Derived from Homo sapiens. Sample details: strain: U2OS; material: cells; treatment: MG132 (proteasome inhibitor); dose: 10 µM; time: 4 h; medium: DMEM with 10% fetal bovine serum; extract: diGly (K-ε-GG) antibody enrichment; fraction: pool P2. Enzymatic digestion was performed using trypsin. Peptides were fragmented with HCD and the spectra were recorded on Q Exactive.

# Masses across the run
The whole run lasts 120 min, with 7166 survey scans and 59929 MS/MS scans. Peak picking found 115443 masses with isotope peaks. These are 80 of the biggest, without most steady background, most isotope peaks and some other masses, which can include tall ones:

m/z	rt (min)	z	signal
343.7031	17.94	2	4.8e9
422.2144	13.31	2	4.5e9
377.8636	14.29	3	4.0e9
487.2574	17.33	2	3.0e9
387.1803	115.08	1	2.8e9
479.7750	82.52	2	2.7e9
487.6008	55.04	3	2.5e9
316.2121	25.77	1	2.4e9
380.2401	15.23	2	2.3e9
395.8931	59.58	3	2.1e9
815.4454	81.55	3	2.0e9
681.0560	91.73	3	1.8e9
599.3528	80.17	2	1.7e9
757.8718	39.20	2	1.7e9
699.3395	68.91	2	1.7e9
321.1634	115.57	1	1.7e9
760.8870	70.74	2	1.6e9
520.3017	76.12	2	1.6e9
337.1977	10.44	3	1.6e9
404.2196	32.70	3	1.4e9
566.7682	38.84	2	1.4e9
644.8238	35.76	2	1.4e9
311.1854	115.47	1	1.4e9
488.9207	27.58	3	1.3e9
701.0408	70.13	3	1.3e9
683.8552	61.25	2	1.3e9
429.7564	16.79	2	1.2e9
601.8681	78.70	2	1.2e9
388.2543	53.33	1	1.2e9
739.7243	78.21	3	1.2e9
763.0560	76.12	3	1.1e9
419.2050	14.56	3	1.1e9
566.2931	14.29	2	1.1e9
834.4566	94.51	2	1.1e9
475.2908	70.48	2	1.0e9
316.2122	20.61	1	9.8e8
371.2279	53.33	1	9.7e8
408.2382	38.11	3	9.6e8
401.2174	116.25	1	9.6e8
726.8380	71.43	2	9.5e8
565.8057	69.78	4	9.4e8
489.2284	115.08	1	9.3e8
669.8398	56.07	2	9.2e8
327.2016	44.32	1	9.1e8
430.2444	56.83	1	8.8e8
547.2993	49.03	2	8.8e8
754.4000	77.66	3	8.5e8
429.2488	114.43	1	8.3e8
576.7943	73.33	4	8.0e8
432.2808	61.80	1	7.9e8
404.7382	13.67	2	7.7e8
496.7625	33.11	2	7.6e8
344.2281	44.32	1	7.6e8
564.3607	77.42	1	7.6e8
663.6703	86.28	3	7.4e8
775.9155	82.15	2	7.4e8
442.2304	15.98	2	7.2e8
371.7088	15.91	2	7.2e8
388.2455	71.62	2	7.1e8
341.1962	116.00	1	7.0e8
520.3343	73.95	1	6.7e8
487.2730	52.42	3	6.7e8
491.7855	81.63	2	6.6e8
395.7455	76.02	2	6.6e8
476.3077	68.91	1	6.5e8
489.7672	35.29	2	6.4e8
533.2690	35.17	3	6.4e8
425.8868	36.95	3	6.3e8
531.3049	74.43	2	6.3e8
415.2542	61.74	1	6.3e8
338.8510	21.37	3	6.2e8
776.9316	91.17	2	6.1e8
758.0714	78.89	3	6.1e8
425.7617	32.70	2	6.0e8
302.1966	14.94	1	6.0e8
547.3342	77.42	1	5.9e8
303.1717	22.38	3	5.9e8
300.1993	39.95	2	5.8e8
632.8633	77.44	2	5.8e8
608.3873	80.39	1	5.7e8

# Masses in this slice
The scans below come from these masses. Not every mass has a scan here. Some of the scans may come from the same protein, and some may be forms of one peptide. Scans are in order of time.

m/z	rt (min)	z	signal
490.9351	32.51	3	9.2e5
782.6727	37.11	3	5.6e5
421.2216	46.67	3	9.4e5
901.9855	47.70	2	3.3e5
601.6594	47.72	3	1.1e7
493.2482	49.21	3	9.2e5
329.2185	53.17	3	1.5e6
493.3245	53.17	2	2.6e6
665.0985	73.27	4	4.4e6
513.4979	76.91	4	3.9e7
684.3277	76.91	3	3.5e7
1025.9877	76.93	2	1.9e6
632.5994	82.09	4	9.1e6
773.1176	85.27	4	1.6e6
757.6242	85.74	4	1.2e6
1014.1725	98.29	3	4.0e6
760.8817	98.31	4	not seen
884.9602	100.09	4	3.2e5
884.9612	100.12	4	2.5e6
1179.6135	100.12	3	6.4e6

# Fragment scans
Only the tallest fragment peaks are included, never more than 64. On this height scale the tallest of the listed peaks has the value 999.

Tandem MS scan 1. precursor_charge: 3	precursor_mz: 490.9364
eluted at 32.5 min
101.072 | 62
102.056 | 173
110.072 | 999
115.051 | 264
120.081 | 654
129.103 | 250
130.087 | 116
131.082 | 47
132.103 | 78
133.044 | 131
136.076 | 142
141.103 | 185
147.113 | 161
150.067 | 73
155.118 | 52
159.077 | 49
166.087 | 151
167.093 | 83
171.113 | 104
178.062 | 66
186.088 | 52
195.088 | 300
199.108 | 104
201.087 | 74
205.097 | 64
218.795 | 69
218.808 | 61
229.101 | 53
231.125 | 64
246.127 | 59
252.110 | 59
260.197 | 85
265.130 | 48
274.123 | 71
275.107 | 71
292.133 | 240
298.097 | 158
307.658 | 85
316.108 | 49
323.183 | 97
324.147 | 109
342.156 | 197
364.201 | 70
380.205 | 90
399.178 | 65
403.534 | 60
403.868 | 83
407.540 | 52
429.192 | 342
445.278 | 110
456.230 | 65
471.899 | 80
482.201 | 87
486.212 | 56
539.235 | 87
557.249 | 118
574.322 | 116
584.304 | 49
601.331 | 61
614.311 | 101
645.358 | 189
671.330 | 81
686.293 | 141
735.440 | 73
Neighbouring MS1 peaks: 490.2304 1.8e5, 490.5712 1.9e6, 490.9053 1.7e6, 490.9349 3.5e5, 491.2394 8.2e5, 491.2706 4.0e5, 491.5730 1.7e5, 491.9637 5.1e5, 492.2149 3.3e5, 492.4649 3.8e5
Assignments: 147.113 (y1+ +K), 260.197 (y2+ +L), 445.278 (y4+ +GQ), 574.322 (y5+ +E), 645.358 (y6+ +A), 323.183 (y6++), 199.108 (b2+ +TP), 584.304 (b7+), 129.103 (y1-H2O+), 130.087 (y1-NH3+), 171.113 (a2+), 101.072 (imm. Q), 102.056 (imm. E)
First choice: TPSAGGLK[GG]AEGQLK
Certainty: 90%
From: Uncharacterized protein KIAA0825 (KIAA0825, Q8IV33)

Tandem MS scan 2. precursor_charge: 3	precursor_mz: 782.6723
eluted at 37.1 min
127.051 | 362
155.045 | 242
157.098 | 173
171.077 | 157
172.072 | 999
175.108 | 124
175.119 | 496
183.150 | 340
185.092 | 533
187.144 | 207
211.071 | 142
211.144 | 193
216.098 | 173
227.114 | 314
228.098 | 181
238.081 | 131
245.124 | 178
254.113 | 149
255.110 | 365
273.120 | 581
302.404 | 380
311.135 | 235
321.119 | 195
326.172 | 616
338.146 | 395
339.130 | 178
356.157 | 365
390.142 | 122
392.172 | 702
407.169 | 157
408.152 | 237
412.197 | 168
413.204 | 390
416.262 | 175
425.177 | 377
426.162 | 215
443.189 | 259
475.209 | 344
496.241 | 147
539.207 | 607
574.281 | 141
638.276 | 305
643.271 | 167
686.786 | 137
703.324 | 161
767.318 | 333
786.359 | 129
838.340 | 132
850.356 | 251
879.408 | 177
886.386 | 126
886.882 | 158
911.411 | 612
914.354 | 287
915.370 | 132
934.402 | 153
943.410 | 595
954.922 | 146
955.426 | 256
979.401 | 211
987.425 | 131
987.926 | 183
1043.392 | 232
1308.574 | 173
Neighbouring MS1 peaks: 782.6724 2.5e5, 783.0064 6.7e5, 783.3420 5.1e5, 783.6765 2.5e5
Assignments: 175.119 (y1+ +R), 392.172 (y3+ +GC[Carbamidomethyl]), 539.207 (y4+ +M[Oxidation]), 638.276 (y5+ +V), 767.318 (y6+ +E), 914.354 (y7+ +M[Oxidation]), 1043.392 (y8+ +E), 643.271 (y9++ +K[GG]), 686.786 (y10++ +S), 838.340 (y13++ +DST), 943.410 (y15++ +PL), 172.072 (b2+ +GN), 273.120 (b3+ +T), 786.359 (b8+), 475.209 (y4-CH4SO+), 574.281 (y5-CH4SO+), 703.324 (y6-CH4SO+), 850.356 (y7-CH4SO+), 979.401 (y8-CH4SO+), 1308.574 (y10-CH4SO+), 911.411 (y15-CH4SO++), 934.402 (y15-H2O++), 155.045 (b2-NH3+), 255.110 (b3-H2O+), 356.157 (b4-H2O+), 443.189 (b5-H2O+), 245.124 (a3+), 157.098 (internal SP-CO), 183.150 (internal PL-CO), 185.092 (internal SP), 211.144 (internal PL), 216.098 (internal NT), 326.172 (internal PLD), 413.204 (internal SPLD)
First choice: GNTTSPLDSTSK[GG]EM[Oxidation]EVM[Oxidation]GC[Carbamidomethyl]R
Certainty: 99%
From: Isoform 3 of E3 SUMO-protein ligase ZNF451 (ZNF451, Q9Y4E5-4)

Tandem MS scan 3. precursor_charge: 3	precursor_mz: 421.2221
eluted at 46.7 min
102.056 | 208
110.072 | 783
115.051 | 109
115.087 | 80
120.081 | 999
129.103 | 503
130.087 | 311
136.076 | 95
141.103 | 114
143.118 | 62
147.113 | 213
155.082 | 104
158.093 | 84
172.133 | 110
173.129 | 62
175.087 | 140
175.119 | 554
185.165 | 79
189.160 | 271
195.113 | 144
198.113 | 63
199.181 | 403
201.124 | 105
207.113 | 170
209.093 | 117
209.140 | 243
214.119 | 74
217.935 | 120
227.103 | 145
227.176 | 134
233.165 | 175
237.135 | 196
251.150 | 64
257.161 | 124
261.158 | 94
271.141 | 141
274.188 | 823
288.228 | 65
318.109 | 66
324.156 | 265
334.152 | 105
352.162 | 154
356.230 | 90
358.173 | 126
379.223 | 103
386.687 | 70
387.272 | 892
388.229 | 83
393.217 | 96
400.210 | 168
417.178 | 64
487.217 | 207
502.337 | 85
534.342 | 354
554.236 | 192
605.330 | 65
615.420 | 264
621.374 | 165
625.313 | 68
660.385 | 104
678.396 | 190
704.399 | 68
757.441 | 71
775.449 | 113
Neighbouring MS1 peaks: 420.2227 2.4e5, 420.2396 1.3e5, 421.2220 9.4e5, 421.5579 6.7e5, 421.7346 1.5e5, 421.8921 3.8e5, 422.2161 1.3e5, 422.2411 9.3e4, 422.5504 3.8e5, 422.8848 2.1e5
Assignments: 175.119 (y1+ +R), 274.188 (y2+ +V), 387.272 (y3+ +I), 534.342 (y4+ +F), 621.374 (y5+ +S), 678.396 (y6+ +G), 775.449 (y7+ +P), 388.229 (y7++), 358.173 (b2+ +DK[GG]), 487.217 (b3+ +E), 158.093 (y1-NH3+), 257.161 (y2-NH3+), 660.385 (y6-H2O+), 757.441 (y7-H2O+), 379.223 (y7-H2O++), 102.056 (imm. E), 120.081 (imm. F)
First choice: DK[GG]EPGSFIVR
Certainty: 99%
From: Tensin-3 (TNS3, Q68CZ2)

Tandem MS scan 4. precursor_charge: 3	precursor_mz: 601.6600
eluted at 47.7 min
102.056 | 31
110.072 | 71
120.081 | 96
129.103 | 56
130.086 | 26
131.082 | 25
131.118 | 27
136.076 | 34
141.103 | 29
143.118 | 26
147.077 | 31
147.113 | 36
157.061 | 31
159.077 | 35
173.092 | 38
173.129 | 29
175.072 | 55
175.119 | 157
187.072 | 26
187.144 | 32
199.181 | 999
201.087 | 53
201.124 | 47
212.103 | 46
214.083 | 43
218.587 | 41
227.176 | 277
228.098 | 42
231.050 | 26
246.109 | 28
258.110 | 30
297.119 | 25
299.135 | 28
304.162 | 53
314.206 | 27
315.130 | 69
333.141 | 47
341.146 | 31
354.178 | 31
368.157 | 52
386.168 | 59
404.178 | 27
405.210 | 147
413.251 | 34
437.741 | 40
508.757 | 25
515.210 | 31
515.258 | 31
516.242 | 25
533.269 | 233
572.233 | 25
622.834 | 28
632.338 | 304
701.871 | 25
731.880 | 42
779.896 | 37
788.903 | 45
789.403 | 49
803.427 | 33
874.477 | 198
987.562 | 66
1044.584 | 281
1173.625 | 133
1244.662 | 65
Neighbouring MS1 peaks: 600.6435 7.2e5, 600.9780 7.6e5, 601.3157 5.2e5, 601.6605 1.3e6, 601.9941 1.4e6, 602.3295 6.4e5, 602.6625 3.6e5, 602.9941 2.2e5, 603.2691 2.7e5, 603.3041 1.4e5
Assignments: 175.119 (y1+ +R), 304.162 (y2+ +E), 405.210 (y3+ +T), 533.269 (y4+ +Q), 632.338 (y5+ +V), 874.477 (y6+ +K[GG]), 437.741 (y6++), 987.562 (y7+ +L), 1044.584 (y8+ +G), 1173.625 (y9+ +E), 1244.662 (y10+ +A), 622.834 (y10++), 701.871 (y12++ +GT), 788.903 (y14++ +SS), 227.176 (b2+ +LL), 314.206 (b3+ +S), 515.258 (y4-H2O+), 516.242 (y4-NH3+), 779.896 (y14-H2O++), 199.181 (a2+), 131.082 (internal GT-CO), 147.077 (internal SS-CO), 157.061 (internal SS-H2O), 159.077 (internal GT), 173.092 (internal TA), 173.129 (internal LS-CO), 175.072 (internal SS), 187.072 (internal EG), 201.087 (internal AE), 201.124 (internal LS), 228.098 (internal SGT-H2O), 246.109 (internal SGT), 258.110 (internal AEG), 333.141 (internal SSGT), 413.251 (internal GLK[GG]), 102.056 (imm. E), 789.403 (y14++ 13C)
First choice: LLSSGTAEGLK[GG]VQTER
Certainty: 99%
From: IgLON family member 5 (IGLON5, A6NGN9)

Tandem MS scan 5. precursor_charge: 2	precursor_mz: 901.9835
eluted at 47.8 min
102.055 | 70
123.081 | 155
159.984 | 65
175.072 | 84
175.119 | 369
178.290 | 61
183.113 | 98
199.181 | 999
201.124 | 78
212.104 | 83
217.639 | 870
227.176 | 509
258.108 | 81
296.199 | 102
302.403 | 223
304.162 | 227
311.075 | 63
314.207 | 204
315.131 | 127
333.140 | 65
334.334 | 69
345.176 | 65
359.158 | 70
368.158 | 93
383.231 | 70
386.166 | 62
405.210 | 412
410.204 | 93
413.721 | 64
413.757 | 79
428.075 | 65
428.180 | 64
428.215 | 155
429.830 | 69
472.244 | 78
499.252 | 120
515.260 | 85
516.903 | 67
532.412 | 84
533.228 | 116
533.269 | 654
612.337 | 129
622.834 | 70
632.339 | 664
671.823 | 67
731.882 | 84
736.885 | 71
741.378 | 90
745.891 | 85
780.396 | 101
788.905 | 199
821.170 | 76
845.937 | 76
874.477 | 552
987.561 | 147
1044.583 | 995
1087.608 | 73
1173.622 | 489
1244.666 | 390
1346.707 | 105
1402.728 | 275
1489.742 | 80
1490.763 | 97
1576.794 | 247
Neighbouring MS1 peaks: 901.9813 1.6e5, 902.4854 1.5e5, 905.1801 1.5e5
Same neutral mass as scan 4, in a different charge state and at about the same time. The peaks in common include scan 4's y5+, y6+, y7+, y8+, y9+, y10+, y10++ and y14++.
Assignments: 175.119 (y1+ +R), 304.162 (y2+ +E), 405.210 (y3+ +T), 533.269 (y4+ +Q), 632.339 (y5+ +V), 874.477 (y6+ +K[GG]), 987.561 (y7+ +L), 1044.583 (y8+ +G), 1173.622 (y9+ +E), 1244.666 (y10+ +A), 622.834 (y10++), 1402.728 (y12+ +GT), 1576.794 (y14+ +SS), 788.905 (y14++), 227.176 (b2+ +LL), 314.207 (b3+ +S), 515.260 (y4-H2O+), 780.396 (y14-NH3++), 296.199 (b3-H2O+), 383.231 (b4-H2O+), 612.337 (b7-H2O+), 741.378 (b8-H2O+), 199.181 (a2+), 175.072 (internal SS), 183.113 (internal LS-H2O), 201.124 (internal LS), 258.108 (internal AEG), 333.140 (internal SSGT), 345.176 (internal LSSG), 359.158 (internal QTE), 102.055 (imm. E)
First choice: LLSSGTAEGLK[GG]VQTER
Certainty: 99%
From: IgLON family member 5 (IGLON5, A6NGN9)

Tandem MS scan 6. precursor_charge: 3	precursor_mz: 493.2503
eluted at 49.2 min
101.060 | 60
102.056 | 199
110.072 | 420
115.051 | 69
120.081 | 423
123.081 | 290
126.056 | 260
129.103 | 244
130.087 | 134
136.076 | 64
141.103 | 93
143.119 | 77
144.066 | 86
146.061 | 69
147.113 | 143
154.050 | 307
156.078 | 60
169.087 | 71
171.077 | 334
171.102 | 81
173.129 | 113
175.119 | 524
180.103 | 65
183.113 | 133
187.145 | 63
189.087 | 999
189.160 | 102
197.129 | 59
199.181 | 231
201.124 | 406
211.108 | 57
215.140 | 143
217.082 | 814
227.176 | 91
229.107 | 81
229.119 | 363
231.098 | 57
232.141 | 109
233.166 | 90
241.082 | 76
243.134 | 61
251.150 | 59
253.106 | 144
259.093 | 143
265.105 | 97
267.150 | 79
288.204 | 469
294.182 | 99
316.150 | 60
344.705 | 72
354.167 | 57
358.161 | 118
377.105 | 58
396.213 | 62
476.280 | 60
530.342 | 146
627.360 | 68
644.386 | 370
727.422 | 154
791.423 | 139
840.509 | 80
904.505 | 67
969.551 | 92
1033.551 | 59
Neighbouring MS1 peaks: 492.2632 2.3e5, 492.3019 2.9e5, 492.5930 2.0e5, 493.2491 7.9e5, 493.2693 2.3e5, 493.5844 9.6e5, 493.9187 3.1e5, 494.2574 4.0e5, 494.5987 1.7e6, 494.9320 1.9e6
Assignments: 175.119 (y1+ +R), 288.204 (y2+ +I), 530.342 (y3+ +K[GG]), 644.386 (y4+ +N), 791.423 (y5+ +M[Oxidation]), 396.213 (y5++), 904.505 (y6+ +L), 1033.551 (y7+ +E), 217.082 (b2+ +SE), 316.150 (b3+ +V), 627.360 (y4-NH3+), 727.422 (y5-CH4SO+), 840.509 (y6-CH4SO+), 969.551 (y7-CH4SO+), 189.087 (a2+), 358.161 (internal EVE), 102.056 (imm. E)
First choice: SEVEELM[Oxidation]NK[GG]IR
Certainty: 99%
From: Rho GTPase-activating protein 10 (ARHGAP10, A1A4S6)

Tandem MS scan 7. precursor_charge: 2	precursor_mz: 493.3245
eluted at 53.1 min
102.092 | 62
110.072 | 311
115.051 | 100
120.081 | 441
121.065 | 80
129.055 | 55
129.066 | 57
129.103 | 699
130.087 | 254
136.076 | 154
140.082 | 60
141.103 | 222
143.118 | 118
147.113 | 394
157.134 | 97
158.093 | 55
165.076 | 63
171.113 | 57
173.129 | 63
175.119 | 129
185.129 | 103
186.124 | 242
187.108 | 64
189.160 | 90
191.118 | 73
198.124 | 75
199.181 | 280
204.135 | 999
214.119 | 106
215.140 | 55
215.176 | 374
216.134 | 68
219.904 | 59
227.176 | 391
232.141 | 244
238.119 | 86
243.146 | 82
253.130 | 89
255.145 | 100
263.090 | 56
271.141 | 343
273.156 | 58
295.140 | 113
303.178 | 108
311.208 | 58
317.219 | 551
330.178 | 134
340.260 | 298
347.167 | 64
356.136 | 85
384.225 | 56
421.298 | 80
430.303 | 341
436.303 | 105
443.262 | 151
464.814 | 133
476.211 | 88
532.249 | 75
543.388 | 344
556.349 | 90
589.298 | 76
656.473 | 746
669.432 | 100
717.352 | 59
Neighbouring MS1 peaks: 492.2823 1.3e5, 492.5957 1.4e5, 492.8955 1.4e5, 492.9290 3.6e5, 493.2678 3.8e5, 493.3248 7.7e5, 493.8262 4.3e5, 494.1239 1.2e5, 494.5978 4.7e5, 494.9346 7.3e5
Assignments: 147.113 (y1+ +K), 204.135 (y2+ +G), 317.219 (y3+ +L), 430.303 (y4+ +L), 543.388 (y5+ +L), 656.473 (y6+ +L), 330.178 (b2+ +SK[GG]), 443.262 (b3+ +L), 556.349 (b4+ +L), 669.432 (b5+ +L), 129.103 (y1-H2O+), 130.087 (y1-NH3+), 186.124 (y2-H2O+), 187.108 (y2-NH3+), 340.260 (internal LLL)
First choice: SK[GG]LLLLGK
Certainty: 95%
From: Metalloendopeptidase OMA1, mitochondrial (OMA1, Q96E52)

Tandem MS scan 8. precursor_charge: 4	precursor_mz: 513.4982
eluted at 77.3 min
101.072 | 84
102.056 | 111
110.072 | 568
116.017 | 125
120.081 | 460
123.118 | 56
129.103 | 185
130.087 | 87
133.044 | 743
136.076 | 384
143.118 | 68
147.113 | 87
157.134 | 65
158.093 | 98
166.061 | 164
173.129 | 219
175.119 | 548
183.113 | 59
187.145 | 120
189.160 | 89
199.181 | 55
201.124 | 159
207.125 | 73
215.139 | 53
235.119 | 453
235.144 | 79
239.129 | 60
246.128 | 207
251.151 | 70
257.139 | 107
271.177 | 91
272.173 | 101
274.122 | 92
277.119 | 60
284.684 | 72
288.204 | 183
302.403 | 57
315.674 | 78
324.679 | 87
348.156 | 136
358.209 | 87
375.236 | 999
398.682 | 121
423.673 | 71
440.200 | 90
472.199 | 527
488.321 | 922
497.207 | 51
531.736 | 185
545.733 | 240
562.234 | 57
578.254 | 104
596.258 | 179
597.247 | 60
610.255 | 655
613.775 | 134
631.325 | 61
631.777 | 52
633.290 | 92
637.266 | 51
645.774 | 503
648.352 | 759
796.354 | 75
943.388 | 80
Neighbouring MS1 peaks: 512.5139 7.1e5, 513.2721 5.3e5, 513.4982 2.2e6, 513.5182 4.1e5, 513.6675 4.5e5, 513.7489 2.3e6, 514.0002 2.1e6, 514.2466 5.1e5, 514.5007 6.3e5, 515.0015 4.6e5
Assignments: 175.119 (y1+ +R), 288.204 (y2+ +I), 375.236 (y3+ +S), 488.321 (y4+ +L), 648.352 (y5+ +C[Carbamidomethyl]), 324.679 (y5++), 235.119 (b2+ +PH), 633.290 (b5+ +FNH), 796.354 (b6+ +Y), 398.682 (b6++), 943.388 (b7+ +M[Oxidation]), 472.199 (b7++), 545.733 (b8++ +F), 610.255 (b9++ +E), 645.774 (b10++ +A), 158.093 (y1-NH3+), 271.177 (y2-NH3+), 358.209 (y3-NH3+), 631.325 (y5-NH3+), 315.674 (y5-H2O++), 637.266 (b10-NH3++), 207.125 (a2+), 173.129 (internal LS-CO), 183.113 (internal LS-H2O), 201.124 (internal LS), 246.128 (internal IC[Carbamidomethyl]-CO), 274.122 (internal IC[Carbamidomethyl]), 277.119 (internal FE), 348.156 (internal FEA), 102.056 (imm. E), 110.072 (imm. H), 120.081 (imm. F), 133.044 (imm. C(cam)), 136.076 (imm. Y)
First choice: PHFNHYM[Oxidation]FEAIC[Carbamidomethyl]LSIR
Certainty: 99%
From: Exportin-2 (CSE1L, P55060)

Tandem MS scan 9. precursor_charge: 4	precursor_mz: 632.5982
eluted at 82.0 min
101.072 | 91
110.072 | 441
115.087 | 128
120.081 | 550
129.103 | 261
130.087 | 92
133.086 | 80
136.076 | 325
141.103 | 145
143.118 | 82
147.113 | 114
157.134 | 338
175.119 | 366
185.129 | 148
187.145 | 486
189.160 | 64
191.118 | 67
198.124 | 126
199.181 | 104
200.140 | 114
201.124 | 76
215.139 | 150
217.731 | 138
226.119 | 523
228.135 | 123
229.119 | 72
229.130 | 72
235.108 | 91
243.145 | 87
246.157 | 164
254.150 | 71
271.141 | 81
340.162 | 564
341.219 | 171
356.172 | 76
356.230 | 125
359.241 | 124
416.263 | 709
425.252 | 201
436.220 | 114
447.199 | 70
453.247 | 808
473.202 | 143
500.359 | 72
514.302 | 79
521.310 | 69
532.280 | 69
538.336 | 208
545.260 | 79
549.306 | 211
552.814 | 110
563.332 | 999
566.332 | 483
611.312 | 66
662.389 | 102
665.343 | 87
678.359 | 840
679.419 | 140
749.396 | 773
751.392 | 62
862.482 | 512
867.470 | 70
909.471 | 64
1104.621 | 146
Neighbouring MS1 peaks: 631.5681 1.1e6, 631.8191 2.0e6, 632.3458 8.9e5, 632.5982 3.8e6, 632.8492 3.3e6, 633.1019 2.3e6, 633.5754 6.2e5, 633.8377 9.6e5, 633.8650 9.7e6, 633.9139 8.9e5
Assignments: no ion series assigned
First choice: not identified

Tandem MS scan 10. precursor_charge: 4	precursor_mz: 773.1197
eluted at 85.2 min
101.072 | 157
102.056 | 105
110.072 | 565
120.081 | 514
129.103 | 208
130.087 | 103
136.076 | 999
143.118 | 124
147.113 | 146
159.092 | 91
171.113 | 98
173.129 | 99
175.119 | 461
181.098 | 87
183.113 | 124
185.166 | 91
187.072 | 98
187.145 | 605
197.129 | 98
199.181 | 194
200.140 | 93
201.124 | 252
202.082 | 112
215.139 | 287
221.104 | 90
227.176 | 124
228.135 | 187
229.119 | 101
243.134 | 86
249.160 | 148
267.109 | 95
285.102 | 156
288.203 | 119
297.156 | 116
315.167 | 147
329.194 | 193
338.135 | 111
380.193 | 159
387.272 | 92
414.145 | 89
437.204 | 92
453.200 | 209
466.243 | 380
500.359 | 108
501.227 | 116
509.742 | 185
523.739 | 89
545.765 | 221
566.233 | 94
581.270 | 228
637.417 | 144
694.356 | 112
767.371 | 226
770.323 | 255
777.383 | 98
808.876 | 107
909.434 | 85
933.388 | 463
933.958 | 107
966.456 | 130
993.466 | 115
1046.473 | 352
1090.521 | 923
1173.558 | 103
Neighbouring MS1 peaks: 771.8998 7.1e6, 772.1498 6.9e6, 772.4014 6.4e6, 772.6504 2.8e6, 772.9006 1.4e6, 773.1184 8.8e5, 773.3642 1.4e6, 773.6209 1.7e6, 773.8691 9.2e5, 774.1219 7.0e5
Assignments: 175.119 (y1+ +R), 466.243 (y3+ +QY), 581.270 (y4+ +D), 767.371 (y6+ +SV), 993.466 (y8+ +PE), 1090.521 (y9+ +P), 545.765 (y9++), 808.876 (y13++), 566.233 (b5+), 770.323 (b7+ +GF), 933.388 (b8+ +Y), 1046.473 (b9+ +L), 523.739 (b9++), 1173.558 (y10-CH4SO+), 173.129 (internal SI-CO), 183.113 (internal SI-H2O), 199.181 (internal LL-CO), 200.140 (internal LN-CO), 201.124 (internal SI), 202.082 (internal NS), 215.139 (internal IE-CO), 227.176 (internal LL), 228.135 (internal LN), 243.134 (internal IE), 267.109 (internal EH), 285.102 (internal HM[Oxidation]), 297.156 (internal LNS-H2O), 315.167 (internal LNS), 380.193 (internal IEH), 414.145 (internal EHM[Oxidation]), 101.072 (imm. Q), 102.056 (imm. E), 110.072 (imm. H), 120.081 (imm. F), 136.076 (imm. Y)
First choice: ANDHQGFYLLNSIIEHM[Oxidation]PPESVDQYR
Certainty: 90%
From: Exportin-2 (CSE1L, P55060)

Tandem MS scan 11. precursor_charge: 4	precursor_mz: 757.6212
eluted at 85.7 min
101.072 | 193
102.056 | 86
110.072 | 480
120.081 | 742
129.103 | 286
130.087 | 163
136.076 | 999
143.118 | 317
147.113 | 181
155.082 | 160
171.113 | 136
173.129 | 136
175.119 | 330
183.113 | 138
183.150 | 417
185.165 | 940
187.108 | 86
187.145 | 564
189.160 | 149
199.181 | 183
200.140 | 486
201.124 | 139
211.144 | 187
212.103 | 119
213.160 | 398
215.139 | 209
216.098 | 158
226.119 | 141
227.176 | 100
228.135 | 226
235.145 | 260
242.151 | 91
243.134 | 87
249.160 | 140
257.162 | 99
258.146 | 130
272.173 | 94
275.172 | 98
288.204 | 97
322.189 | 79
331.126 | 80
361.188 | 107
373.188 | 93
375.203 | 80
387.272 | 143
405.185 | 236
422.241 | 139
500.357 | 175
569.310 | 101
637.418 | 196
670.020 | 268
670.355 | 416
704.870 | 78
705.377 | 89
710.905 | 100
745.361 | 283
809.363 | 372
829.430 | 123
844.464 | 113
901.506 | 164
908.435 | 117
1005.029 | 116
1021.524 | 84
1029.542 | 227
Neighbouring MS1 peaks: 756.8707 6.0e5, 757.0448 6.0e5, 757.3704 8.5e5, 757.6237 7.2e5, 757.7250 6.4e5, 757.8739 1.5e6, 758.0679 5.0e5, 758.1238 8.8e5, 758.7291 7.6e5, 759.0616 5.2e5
Assignments: 175.119 (y1+ +R), 322.189 (y2+ +F), 226.119 (y3++ +E), 809.363 (y6+ +PNM[Oxidation]), 405.185 (y6++), 908.435 (y7+ +V), 1021.524 (y8+ +I), 228.135 (b2+ +NL), 375.203 (b3+ +F), 745.361 (y6-CH4SO+), 373.188 (y6-CH4SO++), 200.140 (a2+), 101.072 (imm. Q), 102.056 (imm. E), 120.081 (imm. F)
First choice: NLFEDQNTLTSIC[Carbamidomethyl]EK[GG]VIVPNM[Oxidation]EFR
Certainty: 90%
From: Exportin-2 (CSE1L, P55060)

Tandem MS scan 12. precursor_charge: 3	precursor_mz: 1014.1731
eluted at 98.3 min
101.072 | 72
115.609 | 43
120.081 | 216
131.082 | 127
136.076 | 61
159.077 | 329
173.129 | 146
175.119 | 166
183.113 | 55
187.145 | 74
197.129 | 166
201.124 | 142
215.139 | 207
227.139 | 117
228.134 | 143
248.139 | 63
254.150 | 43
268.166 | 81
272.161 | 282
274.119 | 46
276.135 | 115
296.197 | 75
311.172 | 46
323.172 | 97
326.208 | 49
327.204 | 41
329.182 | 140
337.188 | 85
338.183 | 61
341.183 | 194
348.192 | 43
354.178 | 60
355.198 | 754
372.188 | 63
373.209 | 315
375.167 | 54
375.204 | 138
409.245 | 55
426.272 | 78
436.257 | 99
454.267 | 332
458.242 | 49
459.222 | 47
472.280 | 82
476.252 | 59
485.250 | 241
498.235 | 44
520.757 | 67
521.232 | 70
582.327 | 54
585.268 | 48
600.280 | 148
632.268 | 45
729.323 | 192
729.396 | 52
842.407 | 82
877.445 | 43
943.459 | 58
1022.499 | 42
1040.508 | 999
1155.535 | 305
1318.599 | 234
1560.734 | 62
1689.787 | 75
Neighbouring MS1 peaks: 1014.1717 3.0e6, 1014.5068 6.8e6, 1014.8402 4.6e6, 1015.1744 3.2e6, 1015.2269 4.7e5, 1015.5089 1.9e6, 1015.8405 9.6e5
Assignments: 175.119 (y1+ +R), 338.183 (y2+ +Y), 485.250 (y3+ +F), 600.280 (y4+ +D), 729.323 (y5+ +E), 842.407 (y6+ +I), 943.459 (y7+ +T), 1040.508 (y8+ +P), 520.757 (y8++), 1155.535 (y9+ +D), 1318.599 (y10+ +Y), 1560.734 (y11+ +K[GG]), 1689.787 (y12+ +E), 159.077 (b2+ +SA), 272.161 (b3+ +L), 373.209 (b4+ +T), 472.280 (b5+ +V), 1022.499 (y8-H2O+), 254.150 (b3-H2O+), 355.198 (b4-H2O+), 454.267 (b5-H2O+), 582.327 (b6-H2O+), 729.396 (b7-H2O+), 131.082 (a2+), 173.129 (internal TV-CO), 183.113 (internal TV-H2O), 187.145 (internal LT-CO), 197.129 (internal LT-H2O), 201.124 (internal TV), 215.139 (internal LT), 228.134 (internal VQ), 248.139 (internal QF-CO), 276.135 (internal QF), 311.172 (internal TVQ-H2O), 329.182 (internal TVQ), 348.192 (internal FVT), 354.178 (internal EK[GG]-H2O), 372.188 (internal EK[GG]), 375.204 (internal VQF), 476.252 (internal TVQF), 101.072 (imm. Q), 120.081 (imm. F), 136.076 (imm. Y)
First choice: SALTVQFVTGSFIEK[GG]YDPTIEDFYR
Certainty: 99%
From: Ras-related protein Rap-2b (RAP2B, P61225)

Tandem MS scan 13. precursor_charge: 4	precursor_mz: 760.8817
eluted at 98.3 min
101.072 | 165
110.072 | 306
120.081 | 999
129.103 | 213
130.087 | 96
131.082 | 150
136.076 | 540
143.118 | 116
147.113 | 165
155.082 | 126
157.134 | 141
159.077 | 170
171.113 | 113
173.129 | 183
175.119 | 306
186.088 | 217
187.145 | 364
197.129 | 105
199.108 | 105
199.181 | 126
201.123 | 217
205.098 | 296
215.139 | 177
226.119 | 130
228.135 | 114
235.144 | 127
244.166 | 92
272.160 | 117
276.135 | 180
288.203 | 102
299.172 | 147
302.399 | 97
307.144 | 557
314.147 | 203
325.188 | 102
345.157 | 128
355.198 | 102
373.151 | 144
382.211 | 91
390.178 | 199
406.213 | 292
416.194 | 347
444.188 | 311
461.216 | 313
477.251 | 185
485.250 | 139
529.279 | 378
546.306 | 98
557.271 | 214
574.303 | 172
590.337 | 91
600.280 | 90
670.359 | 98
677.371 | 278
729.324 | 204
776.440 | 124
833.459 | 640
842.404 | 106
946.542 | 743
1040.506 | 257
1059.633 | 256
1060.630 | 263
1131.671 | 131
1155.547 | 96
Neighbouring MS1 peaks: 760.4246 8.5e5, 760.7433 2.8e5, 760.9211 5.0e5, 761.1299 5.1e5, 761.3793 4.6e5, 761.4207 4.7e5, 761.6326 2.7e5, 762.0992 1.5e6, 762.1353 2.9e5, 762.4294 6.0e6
The same neutral mass as scan 12, in a different charge state and at about the same time. Recurring here: scan 12's b3+, y1+, y3+, y4+, y5+, y6+, y8+ and y9+.
Assignments: 175.119 (y1+ +R), 485.250 (y3+ +FY), 600.280 (y4+ +D), 729.324 (y5+ +E), 842.404 (y6+ +I), 1040.506 (y8+ +PT), 1155.547 (y9+ +D), 159.077 (b2+ +SA), 272.160 (b3+ +L), 355.198 (b4-H2O+), 131.082 (a2+), 244.166 (a3+), 101.072 (imm. Q), 120.081 (imm. F), 136.076 (imm. Y)
First choice: SALTVQFVTGSFIEK[GG]YDPTIEDFYR
Certainty: 90%
From: Ras-related protein Rap-2b (RAP2B, P61225)
Apparently also in the isolation window: FGANAILGVSLAVC[Carbamidomethyl]K, charge 2, m/z 760.42; its peaks: 147.113 (y1+), 205.098 (b2+), 276.135 (b3+), 307.144 (y2+), 390.178 (b4+), 406.213 (y3+), 461.216 (b5+), 477.251 (y4+), 574.303 (b6+), 590.337 (y5+), 677.371 (y6+), 776.440 (y7+), 833.459 (y8+), 946.542 (y9+)

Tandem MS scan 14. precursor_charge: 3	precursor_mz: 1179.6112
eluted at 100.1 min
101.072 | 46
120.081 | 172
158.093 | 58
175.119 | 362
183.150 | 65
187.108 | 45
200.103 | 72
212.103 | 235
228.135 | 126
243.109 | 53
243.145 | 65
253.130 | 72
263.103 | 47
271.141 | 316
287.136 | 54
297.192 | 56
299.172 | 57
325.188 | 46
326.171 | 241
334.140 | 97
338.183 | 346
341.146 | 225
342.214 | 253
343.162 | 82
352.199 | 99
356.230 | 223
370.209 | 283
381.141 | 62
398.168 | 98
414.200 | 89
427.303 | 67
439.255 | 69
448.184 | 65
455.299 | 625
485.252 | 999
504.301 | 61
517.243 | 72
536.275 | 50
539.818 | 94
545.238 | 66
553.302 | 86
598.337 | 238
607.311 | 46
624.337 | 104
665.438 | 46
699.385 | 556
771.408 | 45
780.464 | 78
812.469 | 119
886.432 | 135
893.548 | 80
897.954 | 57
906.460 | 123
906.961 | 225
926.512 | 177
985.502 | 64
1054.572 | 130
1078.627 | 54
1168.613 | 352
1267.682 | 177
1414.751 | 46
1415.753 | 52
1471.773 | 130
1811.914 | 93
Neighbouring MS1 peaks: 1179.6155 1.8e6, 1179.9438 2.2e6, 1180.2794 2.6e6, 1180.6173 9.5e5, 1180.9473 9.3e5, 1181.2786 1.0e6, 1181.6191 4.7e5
Assignments: 175.119 (y1+ +R), 338.183 (y2+ +Y), 485.252 (y3+ +F), 598.337 (y4+ +I), 699.385 (y5+ +T), 812.469 (y6+ +I), 926.512 (y7+ +N), 1054.572 (y8+ +Q), 1168.613 (y9+ +N), 1267.682 (y10+ +V), 1414.751 (y11+ +F), 1471.773 (y12+ +G), 1811.914 (y15+ +PNE), 906.460 (y15++), 985.502 (y17++ +AS), 356.230 (b2+ +LK[GG]), 455.299 (b3+ +V), 665.438 (b5+ +PL), 780.464 (b6+ +D), 893.548 (b7+ +L), 504.301 (b8++ +N), 1078.627 (b9+ +A), 539.818 (b9++), 158.093 (y1-NH3+), 897.954 (y15-NH3++), 427.303 (a3+), 200.103 (internal QA), 212.103 (internal PN), 228.135 (internal LN), 243.109 (internal NQ), 263.103 (internal FD), 287.136 (internal QAS), 299.172 (internal LNA), 326.171 (internal PLD), 334.140 (internal AFD), 341.146 (internal PNE), 342.214 (internal K[GG]V), 343.162 (internal DLN), 398.168 (internal PNEG), 414.200 (internal DLNA), 439.255 (internal PLDL), 448.184 (internal NAFD), 545.238 (internal PNEGF), 553.302 (internal PLDLN), 624.337 (internal PLDLNA), 101.072 (imm. Q), 120.081 (imm. F), 906.961 (y15++ 13C), 1415.753 (y11+ 13C)
First choice: LK[GG]VPLDLNAFDVQASPNEGFVNQNITIFYR
Certainty: 99%
From: Hyaluronidase-2 (HYAL2, Q12891)

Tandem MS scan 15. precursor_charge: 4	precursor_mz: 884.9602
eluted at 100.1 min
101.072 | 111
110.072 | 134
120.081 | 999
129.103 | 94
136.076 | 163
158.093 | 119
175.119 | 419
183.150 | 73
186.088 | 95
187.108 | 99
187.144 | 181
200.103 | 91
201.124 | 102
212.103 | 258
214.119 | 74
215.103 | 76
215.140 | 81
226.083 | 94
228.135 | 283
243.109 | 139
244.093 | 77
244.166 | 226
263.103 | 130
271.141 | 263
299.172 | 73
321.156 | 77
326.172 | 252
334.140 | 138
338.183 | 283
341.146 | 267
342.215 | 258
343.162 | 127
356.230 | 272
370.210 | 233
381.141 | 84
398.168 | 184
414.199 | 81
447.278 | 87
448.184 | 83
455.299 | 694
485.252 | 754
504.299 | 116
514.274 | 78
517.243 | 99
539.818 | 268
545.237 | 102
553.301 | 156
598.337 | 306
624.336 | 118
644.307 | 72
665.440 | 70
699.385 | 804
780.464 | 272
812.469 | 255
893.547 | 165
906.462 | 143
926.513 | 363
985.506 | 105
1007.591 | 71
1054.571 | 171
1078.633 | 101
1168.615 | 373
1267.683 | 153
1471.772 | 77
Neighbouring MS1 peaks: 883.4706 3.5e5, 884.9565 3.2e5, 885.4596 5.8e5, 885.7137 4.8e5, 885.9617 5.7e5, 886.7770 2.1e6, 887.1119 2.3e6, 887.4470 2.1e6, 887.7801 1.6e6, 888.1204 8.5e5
Same neutral mass as scan 14, in a different charge state and at about the same time. Recurring here: scan 14's y5+, y6+, y7+, y8+, y9+, y10+, y12+ and y15++.
Assignments: 175.119 (y1+ +R), 338.183 (y2+ +Y), 485.252 (y3+ +F), 598.337 (y4+ +I), 699.385 (y5+ +T), 812.469 (y6+ +I), 926.513 (y7+ +N), 1054.571 (y8+ +Q), 1168.615 (y9+ +N), 1267.683 (y10+ +V), 1471.772 (y12+ +GF), 906.462 (y15++ +PNE), 356.230 (b2+ +LK[GG]), 455.299 (b3+ +V), 665.440 (b5+ +PL), 780.464 (b6+ +D), 893.547 (b7+ +L), 447.278 (b7++), 1007.591 (b8+ +N), 504.299 (b8++), 1078.633 (b9+ +A), 539.818 (b9++), 158.093 (y1-NH3+), 321.156 (y2-NH3+), 186.088 (internal NA), 187.108 (internal DV-CO), 187.144 (internal IT-CO), 200.103 (internal QA), 212.103 (internal PN), 214.119 (internal VN), 215.103 (internal DV), 215.140 (internal IT), 226.083 (internal NE-H2O), 228.135 (internal LN), 243.109 (internal NQ), 244.093 (internal NE), 263.103 (internal FD), 299.172 (internal LNA), 326.172 (internal PLD), 334.140 (internal AFD), 341.146 (internal PNE), 342.215 (internal K[GG]V), 343.162 (internal DLN), 398.168 (internal PNEG), 414.199 (internal DLNA), 448.184 (internal NAFD), 545.237 (internal PNEGF), 553.301 (internal PLDLN), 624.336 (internal PLDLNA), 644.307 (internal PNEGFV), 101.072 (imm. Q), 120.081 (imm. F), 136.076 (imm. Y)
First choice: LK[GG]VPLDLNAFDVQASPNEGFVNQNITIFYR
Certainty: 99%
From: Hyaluronidase-2 (HYAL2, Q12891)

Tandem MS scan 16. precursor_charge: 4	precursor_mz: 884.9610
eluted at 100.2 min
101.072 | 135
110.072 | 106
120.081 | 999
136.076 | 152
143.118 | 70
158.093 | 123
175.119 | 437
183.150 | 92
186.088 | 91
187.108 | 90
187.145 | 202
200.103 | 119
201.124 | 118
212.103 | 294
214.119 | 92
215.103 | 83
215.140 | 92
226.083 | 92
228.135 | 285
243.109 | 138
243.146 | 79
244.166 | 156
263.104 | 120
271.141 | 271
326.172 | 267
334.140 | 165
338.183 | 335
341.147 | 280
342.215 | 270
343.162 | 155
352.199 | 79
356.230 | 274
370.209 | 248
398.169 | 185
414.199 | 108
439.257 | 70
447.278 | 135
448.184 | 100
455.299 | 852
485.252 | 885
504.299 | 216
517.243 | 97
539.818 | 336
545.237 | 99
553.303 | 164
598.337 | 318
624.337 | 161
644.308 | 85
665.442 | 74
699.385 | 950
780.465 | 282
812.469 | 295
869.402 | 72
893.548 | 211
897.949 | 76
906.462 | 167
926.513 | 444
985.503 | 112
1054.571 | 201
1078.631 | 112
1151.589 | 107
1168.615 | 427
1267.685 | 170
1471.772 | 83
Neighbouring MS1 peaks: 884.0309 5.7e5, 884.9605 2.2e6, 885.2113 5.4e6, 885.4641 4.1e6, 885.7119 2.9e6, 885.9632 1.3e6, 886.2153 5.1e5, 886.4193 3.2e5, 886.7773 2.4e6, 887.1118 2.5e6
The same neutral mass as scan 14, in a different charge state and at about the same time. Shared peaks include that scan's y6+, y7+, y8+, y9+, y10+, y12+, y15++ and y17++.
Assignments: 175.119 (y1+ +R), 338.183 (y2+ +Y), 485.252 (y3+ +F), 598.337 (y4+ +I), 699.385 (y5+ +T), 812.469 (y6+ +I), 926.513 (y7+ +N), 1054.571 (y8+ +Q), 1168.615 (y9+ +N), 1267.685 (y10+ +V), 1471.772 (y12+ +GF), 906.462 (y15++ +PNE), 985.503 (y17++ +AS), 356.230 (b2+ +LK[GG]), 455.299 (b3+ +V), 665.442 (b5+ +PL), 780.465 (b6+ +D), 893.548 (b7+ +L), 447.278 (b7++), 504.299 (b8++ +N), 1078.631 (b9+ +A), 539.818 (b9++), 158.093 (y1-NH3+), 1151.589 (y9-NH3+), 897.949 (y15-NH3++), 186.088 (internal NA), 187.108 (internal DV-CO), 187.145 (internal IT-CO), 200.103 (internal QA), 212.103 (internal PN), 214.119 (internal VN), 215.103 (internal DV), 215.140 (internal IT), 228.135 (internal LN), 243.109 (internal NQ), 263.104 (internal FD), 326.172 (internal PLD), 334.140 (internal AFD), 341.147 (internal PNE), 342.215 (internal K[GG]V), 343.162 (internal DLN), 398.169 (internal PNEG), 414.199 (internal DLNA), 439.257 (internal PLDL), 448.184 (internal NAFD), 545.237 (internal PNEGF), 553.303 (internal PLDLN), 624.337 (internal PLDLNA), 644.308 (internal PNEGFV), 101.072 (imm. Q), 120.081 (imm. F), 136.076 (imm. Y)
First choice: LK[GG]VPLDLNAFDVQASPNEGFVNQNITIFYR
Certainty: 99%
From: Hyaluronidase-2 (HYAL2, Q12891)

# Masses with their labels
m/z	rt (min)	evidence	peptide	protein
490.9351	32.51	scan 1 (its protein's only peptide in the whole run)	TPSAGGLK[GG]AEGQLK	KIAA0825 (rests on one peptide)
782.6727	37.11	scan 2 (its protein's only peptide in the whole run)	GNTTSPLDSTSK[GG]EM[Oxidation]EVM[Oxidation]GC[Carbamidomethyl]R	ZNF451 (rests on one peptide)
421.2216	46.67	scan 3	DK[GG]EPGSFIVR	TNS3
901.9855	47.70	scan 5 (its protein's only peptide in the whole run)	LLSSGTAEGLK[GG]VQTER	IGLON5 (rests on one peptide)
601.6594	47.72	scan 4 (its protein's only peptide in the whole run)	LLSSGTAEGLK[GG]VQTER	IGLON5 (rests on one peptide)
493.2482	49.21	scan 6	SEVEELM[Oxidation]NK[GG]IR	ARHGAP10
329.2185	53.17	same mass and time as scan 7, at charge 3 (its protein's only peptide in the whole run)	SK[GG]LLLLGK	OMA1 (rests on one peptide)
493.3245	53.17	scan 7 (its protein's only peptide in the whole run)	SK[GG]LLLLGK	OMA1 (rests on one peptide)
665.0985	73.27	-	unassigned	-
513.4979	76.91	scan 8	PHFNHYM[Oxidation]FEAIC[Carbamidomethyl]LSIR	CSE1L
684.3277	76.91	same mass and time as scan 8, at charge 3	PHFNHYM[Oxidation]FEAIC[Carbamidomethyl]LSIR	CSE1L
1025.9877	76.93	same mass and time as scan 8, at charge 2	PHFNHYM[Oxidation]FEAIC[Carbamidomethyl]LSIR	CSE1L
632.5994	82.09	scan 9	unassigned	-
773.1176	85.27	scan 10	ANDHQGFYLLNSIIEHM[Oxidation]PPESVDQYR	CSE1L
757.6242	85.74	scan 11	NLFEDQNTLTSIC[Carbamidomethyl]EK[GG]VIVPNM[Oxidation]EFR	CSE1L
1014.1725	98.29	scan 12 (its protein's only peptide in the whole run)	SALTVQFVTGSFIEK[GG]YDPTIEDFYR	RAP2B (rests on one peptide)
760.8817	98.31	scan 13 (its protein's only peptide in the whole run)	SALTVQFVTGSFIEK[GG]YDPTIEDFYR	RAP2B (rests on one peptide)
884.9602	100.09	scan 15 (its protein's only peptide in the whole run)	LK[GG]VPLDLNAFDVQASPNEGFVNQNITIFYR	HYAL2 (rests on one peptide)
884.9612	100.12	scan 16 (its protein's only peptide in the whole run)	LK[GG]VPLDLNAFDVQASPNEGFVNQNITIFYR	HYAL2 (rests on one peptide)
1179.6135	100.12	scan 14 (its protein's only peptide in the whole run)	LK[GG]VPLDLNAFDVQASPNEGFVNQNITIFYR	HYAL2 (rests on one peptide)

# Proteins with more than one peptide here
- Scans 8, 10 and 11: 3 peptides of Exportin-2 (CSE1L, P55060). These scans cover residues 332-355, 612-627 and 742-767 of its 971 residues.